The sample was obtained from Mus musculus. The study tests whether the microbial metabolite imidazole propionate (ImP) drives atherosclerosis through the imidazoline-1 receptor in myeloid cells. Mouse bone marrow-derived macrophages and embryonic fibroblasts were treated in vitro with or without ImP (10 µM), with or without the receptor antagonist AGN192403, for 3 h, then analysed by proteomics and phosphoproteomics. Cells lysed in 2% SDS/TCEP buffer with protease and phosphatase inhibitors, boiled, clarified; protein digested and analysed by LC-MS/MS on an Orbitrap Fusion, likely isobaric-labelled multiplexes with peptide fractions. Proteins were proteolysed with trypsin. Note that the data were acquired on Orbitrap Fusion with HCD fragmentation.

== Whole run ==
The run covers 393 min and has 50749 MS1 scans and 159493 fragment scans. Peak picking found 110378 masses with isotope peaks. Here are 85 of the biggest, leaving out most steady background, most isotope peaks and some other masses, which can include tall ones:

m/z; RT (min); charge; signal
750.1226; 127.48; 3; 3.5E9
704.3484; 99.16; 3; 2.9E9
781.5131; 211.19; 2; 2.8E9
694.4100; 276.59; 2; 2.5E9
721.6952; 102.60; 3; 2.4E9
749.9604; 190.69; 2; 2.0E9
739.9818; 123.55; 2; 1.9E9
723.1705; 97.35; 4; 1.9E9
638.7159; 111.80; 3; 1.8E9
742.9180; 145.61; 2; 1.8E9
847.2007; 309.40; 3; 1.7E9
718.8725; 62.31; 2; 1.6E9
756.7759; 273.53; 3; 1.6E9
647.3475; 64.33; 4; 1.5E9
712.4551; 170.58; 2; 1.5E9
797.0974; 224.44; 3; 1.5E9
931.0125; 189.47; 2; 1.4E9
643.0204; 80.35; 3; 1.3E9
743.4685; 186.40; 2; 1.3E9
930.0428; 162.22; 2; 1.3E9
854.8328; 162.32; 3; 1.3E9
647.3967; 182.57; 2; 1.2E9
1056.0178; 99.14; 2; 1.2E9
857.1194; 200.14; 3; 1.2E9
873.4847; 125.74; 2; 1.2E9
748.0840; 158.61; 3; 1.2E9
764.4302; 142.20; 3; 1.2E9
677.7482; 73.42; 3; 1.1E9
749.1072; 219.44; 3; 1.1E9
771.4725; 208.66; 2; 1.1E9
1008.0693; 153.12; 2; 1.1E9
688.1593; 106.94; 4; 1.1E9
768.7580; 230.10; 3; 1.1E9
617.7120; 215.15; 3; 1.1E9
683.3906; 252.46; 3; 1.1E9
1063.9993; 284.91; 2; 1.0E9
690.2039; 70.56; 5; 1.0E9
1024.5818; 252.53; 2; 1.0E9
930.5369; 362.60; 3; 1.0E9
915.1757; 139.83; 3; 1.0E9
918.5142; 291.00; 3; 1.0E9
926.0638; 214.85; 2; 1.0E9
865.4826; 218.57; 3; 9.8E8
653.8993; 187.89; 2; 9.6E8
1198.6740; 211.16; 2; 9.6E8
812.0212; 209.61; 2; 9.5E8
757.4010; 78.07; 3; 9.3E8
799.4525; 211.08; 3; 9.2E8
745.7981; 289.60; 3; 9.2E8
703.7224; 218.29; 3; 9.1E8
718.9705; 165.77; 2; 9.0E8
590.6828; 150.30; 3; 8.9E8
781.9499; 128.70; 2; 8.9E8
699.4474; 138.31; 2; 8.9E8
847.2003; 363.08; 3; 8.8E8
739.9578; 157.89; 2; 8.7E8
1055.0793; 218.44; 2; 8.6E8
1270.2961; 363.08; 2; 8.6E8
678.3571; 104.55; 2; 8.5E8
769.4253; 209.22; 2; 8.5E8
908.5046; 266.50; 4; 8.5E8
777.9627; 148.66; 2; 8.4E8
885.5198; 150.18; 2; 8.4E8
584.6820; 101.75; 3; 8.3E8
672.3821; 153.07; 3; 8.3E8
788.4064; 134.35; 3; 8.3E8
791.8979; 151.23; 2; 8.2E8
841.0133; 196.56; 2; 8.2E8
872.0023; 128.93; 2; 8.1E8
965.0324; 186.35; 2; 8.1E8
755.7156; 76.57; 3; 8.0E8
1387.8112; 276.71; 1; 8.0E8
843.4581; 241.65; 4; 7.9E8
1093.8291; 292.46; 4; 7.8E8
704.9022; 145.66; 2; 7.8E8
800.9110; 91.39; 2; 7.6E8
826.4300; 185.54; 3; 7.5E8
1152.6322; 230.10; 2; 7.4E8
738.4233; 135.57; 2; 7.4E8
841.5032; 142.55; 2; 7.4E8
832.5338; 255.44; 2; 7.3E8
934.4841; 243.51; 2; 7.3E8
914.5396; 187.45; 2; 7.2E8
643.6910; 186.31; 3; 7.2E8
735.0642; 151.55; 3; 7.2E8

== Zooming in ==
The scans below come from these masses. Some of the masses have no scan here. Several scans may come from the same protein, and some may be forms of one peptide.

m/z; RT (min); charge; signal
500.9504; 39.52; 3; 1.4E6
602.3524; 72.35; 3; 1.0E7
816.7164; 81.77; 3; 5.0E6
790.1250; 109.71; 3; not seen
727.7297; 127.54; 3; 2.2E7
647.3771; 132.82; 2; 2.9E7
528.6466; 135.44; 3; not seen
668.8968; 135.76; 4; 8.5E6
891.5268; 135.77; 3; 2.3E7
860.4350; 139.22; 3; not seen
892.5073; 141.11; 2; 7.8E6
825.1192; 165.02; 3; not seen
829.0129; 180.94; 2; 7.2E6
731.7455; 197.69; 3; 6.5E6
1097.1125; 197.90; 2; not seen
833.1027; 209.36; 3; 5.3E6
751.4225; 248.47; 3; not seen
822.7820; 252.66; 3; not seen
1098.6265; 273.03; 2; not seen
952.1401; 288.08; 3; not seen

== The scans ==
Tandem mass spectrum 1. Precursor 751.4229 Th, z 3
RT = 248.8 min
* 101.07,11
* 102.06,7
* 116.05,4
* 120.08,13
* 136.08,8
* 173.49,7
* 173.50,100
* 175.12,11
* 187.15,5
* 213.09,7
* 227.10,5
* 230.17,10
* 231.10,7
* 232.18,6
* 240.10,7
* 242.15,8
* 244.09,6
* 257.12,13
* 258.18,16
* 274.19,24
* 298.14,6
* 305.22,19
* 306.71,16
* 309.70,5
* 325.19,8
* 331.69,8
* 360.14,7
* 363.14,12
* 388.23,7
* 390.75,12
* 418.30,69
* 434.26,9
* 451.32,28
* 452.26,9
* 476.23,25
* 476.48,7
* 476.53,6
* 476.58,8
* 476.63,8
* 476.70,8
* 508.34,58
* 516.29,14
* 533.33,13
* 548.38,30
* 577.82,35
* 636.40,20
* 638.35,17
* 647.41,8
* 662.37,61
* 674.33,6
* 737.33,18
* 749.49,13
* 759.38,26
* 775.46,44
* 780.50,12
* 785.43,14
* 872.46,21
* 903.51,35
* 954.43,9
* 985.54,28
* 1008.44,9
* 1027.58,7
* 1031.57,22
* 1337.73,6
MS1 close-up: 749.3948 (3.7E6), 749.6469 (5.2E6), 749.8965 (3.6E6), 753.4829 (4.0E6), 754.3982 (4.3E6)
Top candidate: (+304.21)-EVEIQQLTEELQGK(+304.21) (confidence 0.99)
Protein: Structural maintenance of chromosomes protein 5 (Smc5, Q8CG46)
Identified fragments:
451.32,y1 +K(+304.21)
508.34,y2 +G
636.40,y3 +Q
749.49,y4 +L
434.26,b1 +(+304.21)-E
533.33,b2 +V
662.37,b3 +E
775.46,b4 +I
903.51,b5 +Q
1031.57,b6 +Q
360.14,int TEE
101.07,Q immonium
102.06,E immonium
305.22,cleaved tag

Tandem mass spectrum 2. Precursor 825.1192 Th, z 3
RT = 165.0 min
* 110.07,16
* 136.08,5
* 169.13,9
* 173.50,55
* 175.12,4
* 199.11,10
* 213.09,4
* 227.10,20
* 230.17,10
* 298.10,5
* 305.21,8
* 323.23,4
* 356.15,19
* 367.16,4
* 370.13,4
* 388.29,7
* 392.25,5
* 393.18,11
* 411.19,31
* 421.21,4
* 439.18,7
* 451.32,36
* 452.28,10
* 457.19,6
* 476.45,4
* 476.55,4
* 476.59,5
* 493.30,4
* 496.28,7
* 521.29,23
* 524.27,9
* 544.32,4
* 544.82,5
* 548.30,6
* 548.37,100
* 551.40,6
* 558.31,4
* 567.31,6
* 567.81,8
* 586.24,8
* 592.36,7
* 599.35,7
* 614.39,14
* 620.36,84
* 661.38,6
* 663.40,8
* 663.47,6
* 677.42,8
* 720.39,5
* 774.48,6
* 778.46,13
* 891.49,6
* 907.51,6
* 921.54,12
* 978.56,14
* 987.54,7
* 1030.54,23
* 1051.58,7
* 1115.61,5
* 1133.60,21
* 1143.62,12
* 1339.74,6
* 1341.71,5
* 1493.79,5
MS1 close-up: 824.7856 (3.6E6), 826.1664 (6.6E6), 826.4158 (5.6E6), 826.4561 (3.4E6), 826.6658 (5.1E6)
Top candidate: (+304.21)-ENILFGHPLQENYYK(+304.21) (confidence 0.98)
Protein: Multidrug resistance-associated protein 1 (Abcc1, O35379)
Identified fragments:
451.32,y1 +K(+304.21)
614.39,y2 +Y
891.49,y4 +NY
548.30,b2 +(+304.21)-EN
661.38,b3 +I
774.48,b4 +L
921.54,b5 +F
978.56,b6 +G
1115.61,b7 +H
1341.71,y8-NH3
110.07,H immonium
136.08,Y immonium
305.21,cleaved tag
Likely interfering peptide: (+304.21)-SEVPPTDIPVPEETEPK(+304.21) [z=3] - b2 521.29, y2 548.37, b3 620.36, y3 677.42, y4 778.46, y5 907.51, b7 1030.54, y7 1133.60, b8 1143.62, b10 1339.74

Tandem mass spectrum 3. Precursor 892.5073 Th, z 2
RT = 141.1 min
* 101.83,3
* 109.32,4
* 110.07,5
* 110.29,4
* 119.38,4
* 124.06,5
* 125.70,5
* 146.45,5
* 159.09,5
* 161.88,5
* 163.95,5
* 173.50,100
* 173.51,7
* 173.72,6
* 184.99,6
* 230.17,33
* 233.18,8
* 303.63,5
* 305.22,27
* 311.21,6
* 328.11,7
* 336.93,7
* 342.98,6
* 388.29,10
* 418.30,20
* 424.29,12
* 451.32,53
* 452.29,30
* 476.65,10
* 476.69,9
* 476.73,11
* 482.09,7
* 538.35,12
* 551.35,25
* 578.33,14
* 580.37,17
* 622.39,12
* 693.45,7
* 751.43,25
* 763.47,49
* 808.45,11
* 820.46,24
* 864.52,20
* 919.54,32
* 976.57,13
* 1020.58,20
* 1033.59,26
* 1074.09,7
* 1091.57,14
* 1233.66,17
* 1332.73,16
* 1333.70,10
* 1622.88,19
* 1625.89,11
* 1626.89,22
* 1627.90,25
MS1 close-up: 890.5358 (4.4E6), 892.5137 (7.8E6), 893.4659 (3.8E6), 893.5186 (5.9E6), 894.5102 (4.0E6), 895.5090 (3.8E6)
Top candidate: (+304.21)-FVAEGGPELEK(+304.21) (confidence 0.99)
Protein: SURP and G-patch domain-containing protein 1 (Sugp1, Q8CH02)
Identified fragments:
451.32,y1 +K(+304.21)
580.37,y2 +E
693.45,y3 +L
919.54,y5 +PE
976.57,y6 +G
1033.59,y7 +G
1233.66,y9 +AE
1332.73,y10 +V
452.29,b1 +(+304.21)-F
551.35,b2 +V
622.39,b3 +A
751.43,b4 +E
808.45,b5 +G
1091.57,b8 +GPE
1333.70,b10 +LE
424.29,a1
305.22,cleaved tag

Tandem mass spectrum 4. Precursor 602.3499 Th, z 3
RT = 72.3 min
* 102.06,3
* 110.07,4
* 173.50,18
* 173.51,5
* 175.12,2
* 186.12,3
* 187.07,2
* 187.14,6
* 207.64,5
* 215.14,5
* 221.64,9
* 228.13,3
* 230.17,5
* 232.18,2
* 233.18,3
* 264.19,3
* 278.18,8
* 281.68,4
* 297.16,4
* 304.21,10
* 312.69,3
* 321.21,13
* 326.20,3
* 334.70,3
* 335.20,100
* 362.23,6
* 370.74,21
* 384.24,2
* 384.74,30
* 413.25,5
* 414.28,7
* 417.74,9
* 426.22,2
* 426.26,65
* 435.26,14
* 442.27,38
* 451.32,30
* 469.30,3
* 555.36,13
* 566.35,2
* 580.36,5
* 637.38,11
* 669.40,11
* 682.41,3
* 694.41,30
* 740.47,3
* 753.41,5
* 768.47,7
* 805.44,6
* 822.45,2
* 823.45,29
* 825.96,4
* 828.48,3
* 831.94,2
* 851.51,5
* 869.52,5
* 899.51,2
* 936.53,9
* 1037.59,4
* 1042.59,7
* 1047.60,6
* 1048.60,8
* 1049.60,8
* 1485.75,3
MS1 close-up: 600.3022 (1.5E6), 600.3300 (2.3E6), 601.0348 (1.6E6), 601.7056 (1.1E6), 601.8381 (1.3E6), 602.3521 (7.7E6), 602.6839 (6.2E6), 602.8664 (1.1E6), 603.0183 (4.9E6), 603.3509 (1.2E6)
Top candidate: (+304.21)-HINVTIEGGEK(+304.21) (confidence 0.99)
Protein: Multidrug resistance-associated protein 1 (Abcc1, O35379)
Identified fragments:
451.32,y1 +K(+304.21)
580.36,y2 +E
637.38,y3 +G
694.41,y4 +G
823.45,y5 +E
936.53,y6 +I
1037.59,y7 +T
442.27,b1 +(+304.21)-H
221.64,b1^2
555.36,b2 +I
278.18,b2^2
669.40,b3 +N
335.20,b3^2
768.47,b4 +V
384.74,b4^2
869.52,b5 +T
435.26,b5^2
281.68,y2-H2O^2
805.44,y5-H2O
326.20,b3-H2O^2
851.51,b5-H2O
426.26,b5-H2O^2
414.28,a1
740.47,a4
187.07,int EG
187.14,int TI-CO
215.14,int TI
228.13,int IN
102.06,E immonium
110.07,H immonium

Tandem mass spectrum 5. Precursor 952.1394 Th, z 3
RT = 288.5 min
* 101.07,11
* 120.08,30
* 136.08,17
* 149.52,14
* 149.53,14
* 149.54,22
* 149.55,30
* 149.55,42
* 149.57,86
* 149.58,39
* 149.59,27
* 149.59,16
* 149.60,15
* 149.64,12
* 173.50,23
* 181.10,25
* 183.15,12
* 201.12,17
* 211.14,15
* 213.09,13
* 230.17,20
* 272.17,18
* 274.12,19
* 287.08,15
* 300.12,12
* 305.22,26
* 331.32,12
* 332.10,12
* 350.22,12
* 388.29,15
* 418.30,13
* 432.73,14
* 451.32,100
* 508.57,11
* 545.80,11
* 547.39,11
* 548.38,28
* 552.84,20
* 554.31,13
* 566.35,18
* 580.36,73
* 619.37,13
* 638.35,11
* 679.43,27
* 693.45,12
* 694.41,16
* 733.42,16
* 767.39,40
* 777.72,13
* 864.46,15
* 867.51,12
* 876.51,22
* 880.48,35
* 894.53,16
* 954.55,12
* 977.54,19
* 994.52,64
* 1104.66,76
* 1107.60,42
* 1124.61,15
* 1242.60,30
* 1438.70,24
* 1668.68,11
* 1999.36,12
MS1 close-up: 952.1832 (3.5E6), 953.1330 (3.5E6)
Top candidate: (+304.21)-GGLSNMLFQC(+57.02)SLPDSIASVGDEPR (confidence 0.90)
Protein: Choline kinase alpha (Chka, O54804)
Identified fragments:
272.17,y2 +PR
1242.60,y12
619.37,b4
733.42,b5 +N
864.46,b6 +M
977.54,b7 +L
1124.61,b8 +F
1107.60,b8-NH3
101.07,Q immonium
120.08,F immonium
305.22,cleaved tag

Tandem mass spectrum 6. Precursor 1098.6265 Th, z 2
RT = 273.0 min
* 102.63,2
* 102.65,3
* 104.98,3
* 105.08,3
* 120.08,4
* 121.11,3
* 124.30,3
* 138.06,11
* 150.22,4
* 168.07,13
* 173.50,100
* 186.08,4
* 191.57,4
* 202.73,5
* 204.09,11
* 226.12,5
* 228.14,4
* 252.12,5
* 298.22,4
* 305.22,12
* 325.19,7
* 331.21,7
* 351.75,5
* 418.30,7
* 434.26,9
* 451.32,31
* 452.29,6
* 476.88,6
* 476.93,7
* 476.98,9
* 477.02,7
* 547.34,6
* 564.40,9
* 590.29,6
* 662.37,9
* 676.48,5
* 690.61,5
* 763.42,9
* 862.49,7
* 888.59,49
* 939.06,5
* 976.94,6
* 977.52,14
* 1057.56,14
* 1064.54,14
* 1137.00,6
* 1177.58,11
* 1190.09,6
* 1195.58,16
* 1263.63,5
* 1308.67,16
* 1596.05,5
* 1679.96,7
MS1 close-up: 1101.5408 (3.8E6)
Top candidate: (+304.21)-ELDTVDSMIPQVIK(+304.21) (confidence 0.99)
Protein: Multidrug resistance-associated protein 1 (Abcc1, O35379)
Identified fragments:
451.32,y1 +K(+304.21)
564.40,y2 +I
888.59,y5 +PQV
434.26,b1 +(+304.21)-E
547.34,b2 +L
662.37,b3 +D
763.42,b4 +T
862.49,b5 +V
977.52,b6 +D
1064.54,b7 +S
1195.58,b8 +M
1308.67,b9 +I
1177.58,b8-H2O
325.19,int PQV
305.22,cleaved tag

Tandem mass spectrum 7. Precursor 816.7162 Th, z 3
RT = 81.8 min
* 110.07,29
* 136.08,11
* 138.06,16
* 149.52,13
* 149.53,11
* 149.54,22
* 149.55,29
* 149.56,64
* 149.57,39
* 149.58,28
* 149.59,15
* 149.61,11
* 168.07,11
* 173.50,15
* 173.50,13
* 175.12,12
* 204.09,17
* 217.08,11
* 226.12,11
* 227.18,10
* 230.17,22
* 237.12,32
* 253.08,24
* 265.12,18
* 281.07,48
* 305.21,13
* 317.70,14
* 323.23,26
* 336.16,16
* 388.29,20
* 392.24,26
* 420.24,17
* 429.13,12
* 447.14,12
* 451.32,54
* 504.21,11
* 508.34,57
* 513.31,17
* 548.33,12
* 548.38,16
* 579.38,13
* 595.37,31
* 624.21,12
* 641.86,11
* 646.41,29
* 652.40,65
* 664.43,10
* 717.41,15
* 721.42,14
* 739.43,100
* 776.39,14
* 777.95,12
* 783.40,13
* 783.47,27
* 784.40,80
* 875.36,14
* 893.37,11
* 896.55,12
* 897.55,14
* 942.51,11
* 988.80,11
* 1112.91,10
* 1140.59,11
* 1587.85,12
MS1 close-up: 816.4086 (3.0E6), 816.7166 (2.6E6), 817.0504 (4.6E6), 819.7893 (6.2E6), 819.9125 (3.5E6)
Top candidate: TYANAEQDLASEDDSVSGSGK(+304.21) (confidence 0.90)
Protein: Multidrug resistance-associated protein 1 (Abcc1, O35379)
Identified fragments:
451.32,y1 +K(+304.21)
508.34,y2 +G
595.37,y3 +S
652.40,y4 +G
739.43,y5 +S
265.12,b2 +TY
336.16,b3 +A
893.37,b8
317.70,y4-H2O^2
721.42,y5-H2O
504.21,b5-NH3
875.36,b8-H2O
237.12,a2
447.14,int SEDD
136.08,Y immonium
305.21,cleaved tag

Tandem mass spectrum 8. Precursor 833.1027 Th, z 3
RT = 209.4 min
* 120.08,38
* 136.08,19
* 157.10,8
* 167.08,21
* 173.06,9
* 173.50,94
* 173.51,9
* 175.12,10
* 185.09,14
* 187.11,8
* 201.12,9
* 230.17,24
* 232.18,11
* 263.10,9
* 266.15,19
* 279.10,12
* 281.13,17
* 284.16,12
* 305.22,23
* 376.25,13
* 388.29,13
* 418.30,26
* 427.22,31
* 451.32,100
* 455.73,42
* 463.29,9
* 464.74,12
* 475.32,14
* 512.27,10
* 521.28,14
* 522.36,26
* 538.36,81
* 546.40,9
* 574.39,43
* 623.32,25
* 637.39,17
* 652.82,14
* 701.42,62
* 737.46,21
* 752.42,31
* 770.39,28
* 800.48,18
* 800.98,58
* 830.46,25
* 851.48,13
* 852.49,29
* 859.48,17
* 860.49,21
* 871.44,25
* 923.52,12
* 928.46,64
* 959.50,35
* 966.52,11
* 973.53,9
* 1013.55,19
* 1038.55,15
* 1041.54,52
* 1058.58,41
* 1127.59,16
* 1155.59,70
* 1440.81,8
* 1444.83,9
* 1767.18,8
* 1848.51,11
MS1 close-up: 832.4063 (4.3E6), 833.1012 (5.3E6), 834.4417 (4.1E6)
Top candidate: (+304.21)-ASC(+57.02)FTGLNPSVVEEYSK(+304.21) as its M+1 isotope (confidence 0.99)
Protein: Structural maintenance of chromosomes protein 5 (Smc5, Q8CG46)
Identified fragments:
451.32,y1 +K(+304.21)
538.36,y2 +S
701.42,y3 +Y
830.46,y4 +E
959.50,y5 +E
1058.58,y6 +V
376.25,b1 +(+304.21)-A
463.29,b2 +S
623.32,b3 +C(+57.02)
770.39,b4 +F
871.44,b5 +T
928.46,b6 +G
1041.54,b7 +L
1155.59,b8 +N
521.28,y6-NH3^2
1013.55,a7
1127.59,a8
157.10,int PS-CO
167.08,int PS-H2O
185.09,int PS
187.11,int SV
266.15,int PSV-H2O
284.16,int PSV
512.27,int PSVVE
120.08,F immonium
136.08,Y immonium
305.22,cleaved tag

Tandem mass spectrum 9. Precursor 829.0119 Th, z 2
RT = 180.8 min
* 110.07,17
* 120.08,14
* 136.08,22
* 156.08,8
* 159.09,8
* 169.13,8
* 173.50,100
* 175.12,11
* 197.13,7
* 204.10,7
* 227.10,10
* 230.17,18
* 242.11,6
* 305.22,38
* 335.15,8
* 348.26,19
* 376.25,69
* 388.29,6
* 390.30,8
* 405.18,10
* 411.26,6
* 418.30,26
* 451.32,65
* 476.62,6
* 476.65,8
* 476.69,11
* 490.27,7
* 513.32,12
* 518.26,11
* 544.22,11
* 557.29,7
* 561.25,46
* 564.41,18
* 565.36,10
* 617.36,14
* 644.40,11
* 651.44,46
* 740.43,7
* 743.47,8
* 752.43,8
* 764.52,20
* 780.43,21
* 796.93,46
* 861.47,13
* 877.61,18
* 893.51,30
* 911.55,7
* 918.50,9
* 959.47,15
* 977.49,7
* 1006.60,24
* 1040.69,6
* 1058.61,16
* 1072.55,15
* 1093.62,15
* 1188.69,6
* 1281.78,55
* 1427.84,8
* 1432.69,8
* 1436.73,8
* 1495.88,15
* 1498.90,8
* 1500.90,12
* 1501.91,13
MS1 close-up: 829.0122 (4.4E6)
Top candidate: (+304.21)-AFEQLLVTK(+304.21) (confidence 0.95)
Protein: snRNA-activating protein complex subunit 4 (Snapc4, Q8BP86)
Identified fragments:
451.32,y1 +K(+304.21)
651.44,y3 +VT
764.52,y4 +L
877.61,y5 +L
1281.78,y8 +FEQ
376.25,b1 +(+304.21)-A
780.43,b4 +FEQ
893.51,b5 +L
1006.60,b6 +L
348.26,a1
752.43,a4
405.18,int FEQ
518.26,int FEQL
120.08,F immonium
305.22,cleaved tag
Likely interfering peptide: (+304.21)-LPEVSVEPVLTVHSENK(+304.21) [z=3] - y2 565.36, b3 644.40, b4 743.47, y5 918.50, b7 1058.61

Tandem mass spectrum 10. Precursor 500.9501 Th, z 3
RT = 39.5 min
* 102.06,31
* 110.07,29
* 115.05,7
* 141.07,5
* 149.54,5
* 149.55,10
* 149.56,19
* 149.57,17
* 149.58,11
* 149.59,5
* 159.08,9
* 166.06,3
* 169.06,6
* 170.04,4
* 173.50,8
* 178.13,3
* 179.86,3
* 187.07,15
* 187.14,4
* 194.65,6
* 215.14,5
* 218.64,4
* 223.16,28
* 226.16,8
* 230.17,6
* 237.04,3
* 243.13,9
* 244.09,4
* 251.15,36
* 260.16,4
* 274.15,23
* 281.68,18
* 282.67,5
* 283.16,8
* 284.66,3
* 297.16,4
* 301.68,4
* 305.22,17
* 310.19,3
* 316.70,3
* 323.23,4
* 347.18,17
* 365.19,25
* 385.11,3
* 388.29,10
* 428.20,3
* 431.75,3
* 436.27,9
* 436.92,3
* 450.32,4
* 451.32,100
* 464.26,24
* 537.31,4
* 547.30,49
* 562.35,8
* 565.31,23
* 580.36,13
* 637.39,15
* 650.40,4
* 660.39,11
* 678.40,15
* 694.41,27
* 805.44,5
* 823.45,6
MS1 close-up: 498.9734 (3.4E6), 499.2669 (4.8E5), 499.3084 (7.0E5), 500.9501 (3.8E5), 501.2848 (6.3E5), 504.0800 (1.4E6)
Against scan 4, the neutral mass is about 304.20 Da lighter. Recurring here: that scan's y1, y2, y3, y4 and y5. Shifted by that mass, divided by the ion's charge: scan 4's b3 to 365.19, b4 to 464.26, b5 to 565.31, b5^2 to 283.16.
Top candidate: HINVTIEGGEK(+304.21) (confidence 0.99)
Protein: Multidrug resistance-associated protein 1 (Abcc1, O35379)
Identified fragments:
451.32,y1 +K(+304.21)
226.16,y1^2
580.36,y2 +E
637.39,y3 +G
694.41,y4 +G
823.45,y5 +E
251.15,b2 +HI
365.19,b3 +N
464.26,b4 +V
565.31,b5 +T
283.16,b5^2
678.40,b6 +I
562.35,y2-H2O
281.68,y2-H2O^2
310.19,y3-H2O^2
805.44,y5-H2O
347.18,b3-H2O
547.30,b5-H2O
274.15,b5-H2O^2
660.39,b6-H2O
223.16,a2
436.27,a4
537.31,a5
650.40,a6
115.05,int GG
159.08,int EG-CO
169.06,int EG-H2O
187.07,int EG
187.14,int TI-CO
215.14,int TI
243.13,int IE
244.09,int EGG
102.06,E immonium
110.07,H immonium
305.22,cleaved tag

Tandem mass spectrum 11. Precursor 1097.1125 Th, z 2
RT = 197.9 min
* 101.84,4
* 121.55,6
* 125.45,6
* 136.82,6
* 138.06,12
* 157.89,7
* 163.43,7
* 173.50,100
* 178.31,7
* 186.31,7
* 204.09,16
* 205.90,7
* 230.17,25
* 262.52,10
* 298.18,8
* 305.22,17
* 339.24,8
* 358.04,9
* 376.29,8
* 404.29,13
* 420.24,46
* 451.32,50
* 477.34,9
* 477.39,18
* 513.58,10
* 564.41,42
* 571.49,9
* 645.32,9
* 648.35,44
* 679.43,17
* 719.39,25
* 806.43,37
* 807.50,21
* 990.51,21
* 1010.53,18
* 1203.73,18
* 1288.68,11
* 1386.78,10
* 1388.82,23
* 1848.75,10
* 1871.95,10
Top candidate: (+304.21)-DIDASPSPLSVQDLK(+304.21) (confidence 0.99)
Protein: SURP and G-patch domain-containing protein 1 (Sugp1, Q8CH02)
Identified fragments:
451.32,y1 +K(+304.21)
564.41,y2 +L
679.43,y3 +D
807.50,y4 +Q
1203.73,y8
420.24,b1 +(+304.21)-D
648.35,b3 +ID
719.39,b4 +A
806.43,b5 +S
990.51,b7 +PS
298.18,int SPL
305.22,cleaved tag

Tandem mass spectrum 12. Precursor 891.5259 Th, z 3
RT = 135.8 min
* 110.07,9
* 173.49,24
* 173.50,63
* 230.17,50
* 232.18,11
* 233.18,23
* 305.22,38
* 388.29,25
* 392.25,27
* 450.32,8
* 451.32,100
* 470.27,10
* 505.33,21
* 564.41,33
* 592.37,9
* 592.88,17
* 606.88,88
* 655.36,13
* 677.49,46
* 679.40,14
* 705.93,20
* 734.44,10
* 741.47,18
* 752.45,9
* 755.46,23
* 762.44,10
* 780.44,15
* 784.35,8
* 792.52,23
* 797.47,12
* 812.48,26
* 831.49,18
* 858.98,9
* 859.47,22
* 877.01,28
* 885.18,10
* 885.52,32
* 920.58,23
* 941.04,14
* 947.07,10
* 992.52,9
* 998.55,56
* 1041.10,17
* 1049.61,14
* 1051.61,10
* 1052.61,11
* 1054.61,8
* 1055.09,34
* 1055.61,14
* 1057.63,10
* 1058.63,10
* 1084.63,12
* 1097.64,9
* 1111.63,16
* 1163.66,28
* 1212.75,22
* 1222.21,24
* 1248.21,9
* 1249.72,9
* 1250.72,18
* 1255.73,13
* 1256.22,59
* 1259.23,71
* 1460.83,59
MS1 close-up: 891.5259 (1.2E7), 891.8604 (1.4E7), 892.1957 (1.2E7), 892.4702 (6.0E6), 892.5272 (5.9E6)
Top candidate: (+304.21)-SLSSTK(+304.21)PTVNEQDLLK(+304.21) (confidence 0.99)
Protein: Vacuolar protein sorting-associated protein 4B (Vps4b, P46467)
Identified fragments:
451.32,y1 +K(+304.21)
564.41,y2 +L
677.49,y3 +L
792.52,y4 +D
920.58,y5 +Q
1049.61,y6 +E
1163.66,y7 +N
1460.83,y10 +PTV
947.07,y11^2 +K(+304.21)
1041.10,y13^2 +ST
1084.63,y14^2 +S
392.25,b1 +(+304.21)-S
505.33,b2 +L
592.37,b3 +S
679.40,b4 +S
780.44,b5 +T
1212.75,b6 +K(+304.21)
606.88,b6^2
705.93,b8^2 +PT
755.46,b9^2 +V
812.48,b10^2 +N
877.01,b11^2 +E
941.04,b12^2 +Q
998.55,b13^2 +D
1055.09,b14^2 +L
1111.63,b15^2 +L
762.44,b5-H2O
752.45,a5
885.52,p-H2O^3
305.22,cleaved tag

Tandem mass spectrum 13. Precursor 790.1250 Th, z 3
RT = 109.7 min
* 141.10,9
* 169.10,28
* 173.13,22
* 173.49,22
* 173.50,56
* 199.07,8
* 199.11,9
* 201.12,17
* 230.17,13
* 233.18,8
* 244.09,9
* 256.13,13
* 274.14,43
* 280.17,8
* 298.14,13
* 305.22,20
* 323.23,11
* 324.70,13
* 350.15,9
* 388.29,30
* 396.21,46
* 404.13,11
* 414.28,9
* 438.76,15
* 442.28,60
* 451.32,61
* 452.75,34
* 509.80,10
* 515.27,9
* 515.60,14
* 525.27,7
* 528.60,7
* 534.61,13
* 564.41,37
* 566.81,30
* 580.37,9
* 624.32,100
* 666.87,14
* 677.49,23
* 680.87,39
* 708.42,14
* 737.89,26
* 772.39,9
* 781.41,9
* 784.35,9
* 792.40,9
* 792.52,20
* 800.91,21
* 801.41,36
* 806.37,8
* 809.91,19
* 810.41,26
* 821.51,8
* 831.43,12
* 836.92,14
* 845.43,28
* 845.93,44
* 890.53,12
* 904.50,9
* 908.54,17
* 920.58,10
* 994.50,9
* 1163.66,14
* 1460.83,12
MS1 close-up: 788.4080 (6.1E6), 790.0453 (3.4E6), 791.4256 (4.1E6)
Against scan 12, this peptide measures about 304.20 Da lighter. Recurring here: that scan's y1, y2, y3, y4, y5, y7 and y10. Shifted by that mass: scan 12's b2 to 201.12, b6 to 908.54.
Top candidate: SLSSTK(+304.21)PTVNEQDLLK(+304.21) (confidence 0.99)
Protein: Vacuolar protein sorting-associated protein 4B (Vps4b, P46467)
Identified fragments:
451.32,y1 +K(+304.21)
564.41,y2 +L
677.49,y3 +L
792.52,y4 +D
920.58,y5 +Q
1163.66,y7 +NE
1460.83,y10 +PTV
201.12,b2 +SL
908.54,b6
890.53,b6-H2O
173.13,a2
305.22,cleaved tag

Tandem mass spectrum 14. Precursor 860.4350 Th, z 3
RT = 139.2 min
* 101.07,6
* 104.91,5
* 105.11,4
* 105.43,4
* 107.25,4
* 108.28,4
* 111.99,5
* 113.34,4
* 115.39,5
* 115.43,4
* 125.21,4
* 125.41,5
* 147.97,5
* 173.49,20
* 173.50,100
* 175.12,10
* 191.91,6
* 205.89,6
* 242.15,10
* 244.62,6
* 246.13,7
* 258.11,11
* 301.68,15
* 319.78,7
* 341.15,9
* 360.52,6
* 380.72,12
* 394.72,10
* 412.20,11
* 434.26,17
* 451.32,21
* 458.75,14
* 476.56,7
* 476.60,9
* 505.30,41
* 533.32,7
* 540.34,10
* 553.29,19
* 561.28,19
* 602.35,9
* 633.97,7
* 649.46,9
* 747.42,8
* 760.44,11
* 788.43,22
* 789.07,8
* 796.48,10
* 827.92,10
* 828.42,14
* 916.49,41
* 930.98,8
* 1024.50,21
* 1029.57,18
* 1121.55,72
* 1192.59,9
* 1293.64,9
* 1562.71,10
Top candidate: (+304.21)-EAPWQIQETAPPSTWPHSGR (confidence 0.99)
Protein: Multidrug resistance-associated protein 1 (Abcc1, O35379)
Identified fragments:
175.12,y1 +R
553.29,y5
1024.50,y9
1121.55,y10 +P
561.28,y10^2
1192.59,y11 +A
1293.64,y12 +T
434.26,b1 +(+304.21)-E
505.30,b2 +A
602.35,b3 +P
788.43,b4 +W
916.49,b5 +Q
1029.57,b6 +I
412.20,y7-NH3^2
760.44,a4
242.15,int QI
258.11,int QE
101.07,Q immonium

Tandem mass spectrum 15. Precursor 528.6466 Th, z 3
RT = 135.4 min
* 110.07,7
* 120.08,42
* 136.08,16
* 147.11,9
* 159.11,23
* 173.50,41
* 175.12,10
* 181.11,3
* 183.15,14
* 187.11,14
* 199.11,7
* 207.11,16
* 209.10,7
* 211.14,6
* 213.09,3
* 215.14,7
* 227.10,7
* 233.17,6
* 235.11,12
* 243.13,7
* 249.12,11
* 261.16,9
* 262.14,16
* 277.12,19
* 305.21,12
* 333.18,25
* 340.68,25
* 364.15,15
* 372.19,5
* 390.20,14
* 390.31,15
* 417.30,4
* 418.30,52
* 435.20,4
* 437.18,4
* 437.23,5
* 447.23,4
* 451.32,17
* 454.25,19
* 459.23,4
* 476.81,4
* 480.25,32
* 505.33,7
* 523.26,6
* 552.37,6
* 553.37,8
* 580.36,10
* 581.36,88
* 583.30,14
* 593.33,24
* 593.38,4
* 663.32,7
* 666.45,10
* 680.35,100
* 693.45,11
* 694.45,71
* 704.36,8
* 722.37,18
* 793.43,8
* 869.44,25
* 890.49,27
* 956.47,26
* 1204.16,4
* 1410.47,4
Top candidate: (+304.21)-IYIPLPEAHAR (confidence 0.99)
Protein: Vacuolar protein sorting-associated protein 4B (Vps4b, P46467)
Identified fragments:
175.12,y1 +R
454.25,y4 +AHA
583.30,y5 +E
680.35,y6 +P
340.68,y6^2
793.43,y7 +L
890.49,y8 +P
418.30,b1 +(+304.21)-I
581.36,b2 +Y
694.45,b3 +I
437.23,y4-NH3
663.32,y6-NH3
390.31,a1
553.37,a2
666.45,a3
181.11,int AH-CO
183.15,int IP-CO
199.11,int PE-CO
209.10,int AH
211.14,int IP
227.10,int PE
435.20,int PEAH
110.07,H immonium
136.08,Y immonium
305.21,cleaved tag

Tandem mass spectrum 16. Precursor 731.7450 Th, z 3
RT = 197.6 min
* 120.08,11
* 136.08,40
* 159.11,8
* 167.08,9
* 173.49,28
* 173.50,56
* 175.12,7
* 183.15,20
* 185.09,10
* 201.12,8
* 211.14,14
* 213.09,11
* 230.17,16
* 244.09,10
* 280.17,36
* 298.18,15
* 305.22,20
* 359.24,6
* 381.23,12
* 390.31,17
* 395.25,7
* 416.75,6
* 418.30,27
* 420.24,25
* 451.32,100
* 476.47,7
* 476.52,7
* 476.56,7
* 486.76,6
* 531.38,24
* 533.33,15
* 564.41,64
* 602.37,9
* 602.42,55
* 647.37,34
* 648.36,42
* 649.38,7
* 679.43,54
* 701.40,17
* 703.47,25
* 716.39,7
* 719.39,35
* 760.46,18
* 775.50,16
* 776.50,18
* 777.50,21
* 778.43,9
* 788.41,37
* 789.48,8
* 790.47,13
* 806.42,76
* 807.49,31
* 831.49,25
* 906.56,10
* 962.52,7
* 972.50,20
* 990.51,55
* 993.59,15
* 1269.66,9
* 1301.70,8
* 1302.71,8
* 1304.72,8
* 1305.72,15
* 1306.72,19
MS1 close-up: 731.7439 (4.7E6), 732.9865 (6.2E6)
Same neutral mass as scan 11, in a different charge state and at about the same time. The peaks in common include that scan's b1, b4, b5, b7, y1, y2, y3 and y4.
Top candidate: (+304.21)-DIDASPSPLSVQDLK(+304.21) (confidence 0.99)
Protein: SURP and G-patch domain-containing protein 1 (Sugp1, Q8CH02)
Identified fragments:
451.32,y1 +K(+304.21)
564.41,y2 +L
679.43,y3 +D
807.49,y4 +Q
906.56,y5 +V
993.59,y6 +S
602.37,y8^2 +PL
420.24,b1 +(+304.21)-D
533.33,b2 +I
719.39,b4 +DA
806.42,b5 +S
990.51,b7 +PS
789.48,y4-H2O
790.47,y4-NH3
395.25,y4-H2O^2
788.41,b5-H2O
972.50,b7-H2O
1269.66,b10-H2O
778.43,a5
962.52,a7
167.08,int SP-H2O
183.15,int PL-CO
185.09,int SP
201.12,int LS
211.14,int PL
244.09,int QD
280.17,int SPL-H2O
298.18,int SPL
305.22,cleaved tag

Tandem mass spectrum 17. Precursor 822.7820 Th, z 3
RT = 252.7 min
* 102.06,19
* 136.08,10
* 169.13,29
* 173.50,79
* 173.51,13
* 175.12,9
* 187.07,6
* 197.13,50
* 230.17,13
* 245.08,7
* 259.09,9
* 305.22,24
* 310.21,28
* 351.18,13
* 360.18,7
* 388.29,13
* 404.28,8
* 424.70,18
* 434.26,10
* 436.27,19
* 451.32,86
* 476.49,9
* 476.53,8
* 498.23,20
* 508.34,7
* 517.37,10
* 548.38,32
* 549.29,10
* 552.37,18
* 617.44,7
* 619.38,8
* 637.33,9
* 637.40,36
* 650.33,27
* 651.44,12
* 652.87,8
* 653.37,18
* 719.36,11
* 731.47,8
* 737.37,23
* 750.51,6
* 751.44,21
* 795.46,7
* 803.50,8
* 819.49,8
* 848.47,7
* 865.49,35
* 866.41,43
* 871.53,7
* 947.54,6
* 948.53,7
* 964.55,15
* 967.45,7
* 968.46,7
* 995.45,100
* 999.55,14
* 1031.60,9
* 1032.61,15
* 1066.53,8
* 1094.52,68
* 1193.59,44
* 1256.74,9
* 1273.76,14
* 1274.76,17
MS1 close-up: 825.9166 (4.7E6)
Top candidate: (+304.21)-EDTSEEVVPVLVNNWK(+304.21) (confidence 0.99)
Protein: Multidrug resistance-associated protein 1 (Abcc1, O35379)
Identified fragments:
451.32,y1 +K(+304.21)
637.40,y2 +W
751.44,y3 +N
865.49,y4 +N
964.55,y5 +V
1273.76,y8 +PVL
434.26,b1 +(+304.21)-E
549.29,b2 +D
650.33,b3 +T
737.37,b4 +S
866.41,b5 +E
995.45,b6 +E
1094.52,b7 +V
1193.59,b8 +V
848.47,y4-NH3
947.54,y5-NH3
1256.74,y8-NH3
719.36,b4-H2O
1066.53,a7
169.13,int VP-CO
197.13,int VP
259.09,int EE
310.21,int PVL
102.06,E immonium
305.22,cleaved tag
948.53,y5-NH3+i
1274.76,y8+i

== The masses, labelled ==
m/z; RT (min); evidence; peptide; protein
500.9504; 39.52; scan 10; HINVTIEGGEK(+304.21); Abcc1
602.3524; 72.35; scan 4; (+304.21)-HINVTIEGGEK(+304.21); Abcc1
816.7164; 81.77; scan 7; TYANAEQDLASEDDSVSGSGK(+304.21); Abcc1
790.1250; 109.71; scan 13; SLSSTK(+304.21)PTVNEQDLLK(+304.21); Vps4b
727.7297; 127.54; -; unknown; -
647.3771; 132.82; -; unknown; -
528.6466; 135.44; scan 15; (+304.21)-IYIPLPEAHAR; Vps4b
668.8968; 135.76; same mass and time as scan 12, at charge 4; (+304.21)-SLSSTK(+304.21)PTVNEQDLLK(+304.21); Vps4b
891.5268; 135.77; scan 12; (+304.21)-SLSSTK(+304.21)PTVNEQDLLK(+304.21); Vps4b
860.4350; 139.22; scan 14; (+304.21)-EAPWQIQETAPPSTWPHSGR; Abcc1
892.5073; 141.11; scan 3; (+304.21)-FVAEGGPELEK(+304.21); Sugp1
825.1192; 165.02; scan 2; (+304.21)-ENILFGHPLQENYYK(+304.21); Abcc1
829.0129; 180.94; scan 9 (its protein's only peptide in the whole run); (+304.21)-AFEQLLVTK(+304.21); Snapc4 (rests on one peptide)
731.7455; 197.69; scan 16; (+304.21)-DIDASPSPLSVQDLK(+304.21); Sugp1
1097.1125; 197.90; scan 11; (+304.21)-DIDASPSPLSVQDLK(+304.21); Sugp1
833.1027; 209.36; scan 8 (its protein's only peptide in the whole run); (+304.21)-ASC(+57.02)FTGLNPSVVEEYSK(+304.21) as its M+1 isotope; Smc5 (rests on one peptide)
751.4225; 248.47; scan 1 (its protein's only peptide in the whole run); (+304.21)-EVEIQQLTEELQGK(+304.21); Smc5 (rests on one peptide)
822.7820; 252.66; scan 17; (+304.21)-EDTSEEVVPVLVNNWK(+304.21); Abcc1
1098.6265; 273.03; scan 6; (+304.21)-ELDTVDSMIPQVIK(+304.21); Abcc1
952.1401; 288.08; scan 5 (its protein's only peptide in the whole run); (+304.21)-GGLSNMLFQC(+57.02)SLPDSIASVGDEPR; Chka (rests on one peptide)

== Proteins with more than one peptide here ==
- Scans 1 and 8: 2 peptides of Structural maintenance of chromosomes protein 5 (Smc5, Q8CG46). These scans cover residues 879-895 and 897-910 of its 1101 residues.
- Scans 2, 4, 6, 7, 10, 14 and 17: 6 peptides of Multidrug resistance-associated protein 1 (Abcc1, O35379). These scans cover residues 247-262, 724-738, 868-888, 1076-1089, 1270-1289 and 1309-1319 of its 1528 residues.
- Scans 3, 11 and 16: 2 peptides of SURP and G-patch domain-containing protein 1 (Sugp1, Q8CH02). These scans cover residues 194-204 and 403-417 of its 643 residues.
- Scans 12, 13 and 15: 2 peptides of Vacuolar protein sorting-associated protein 4B (Vps4b, P46467). These scans cover residues 296-306 and 417-432 of its 444 residues.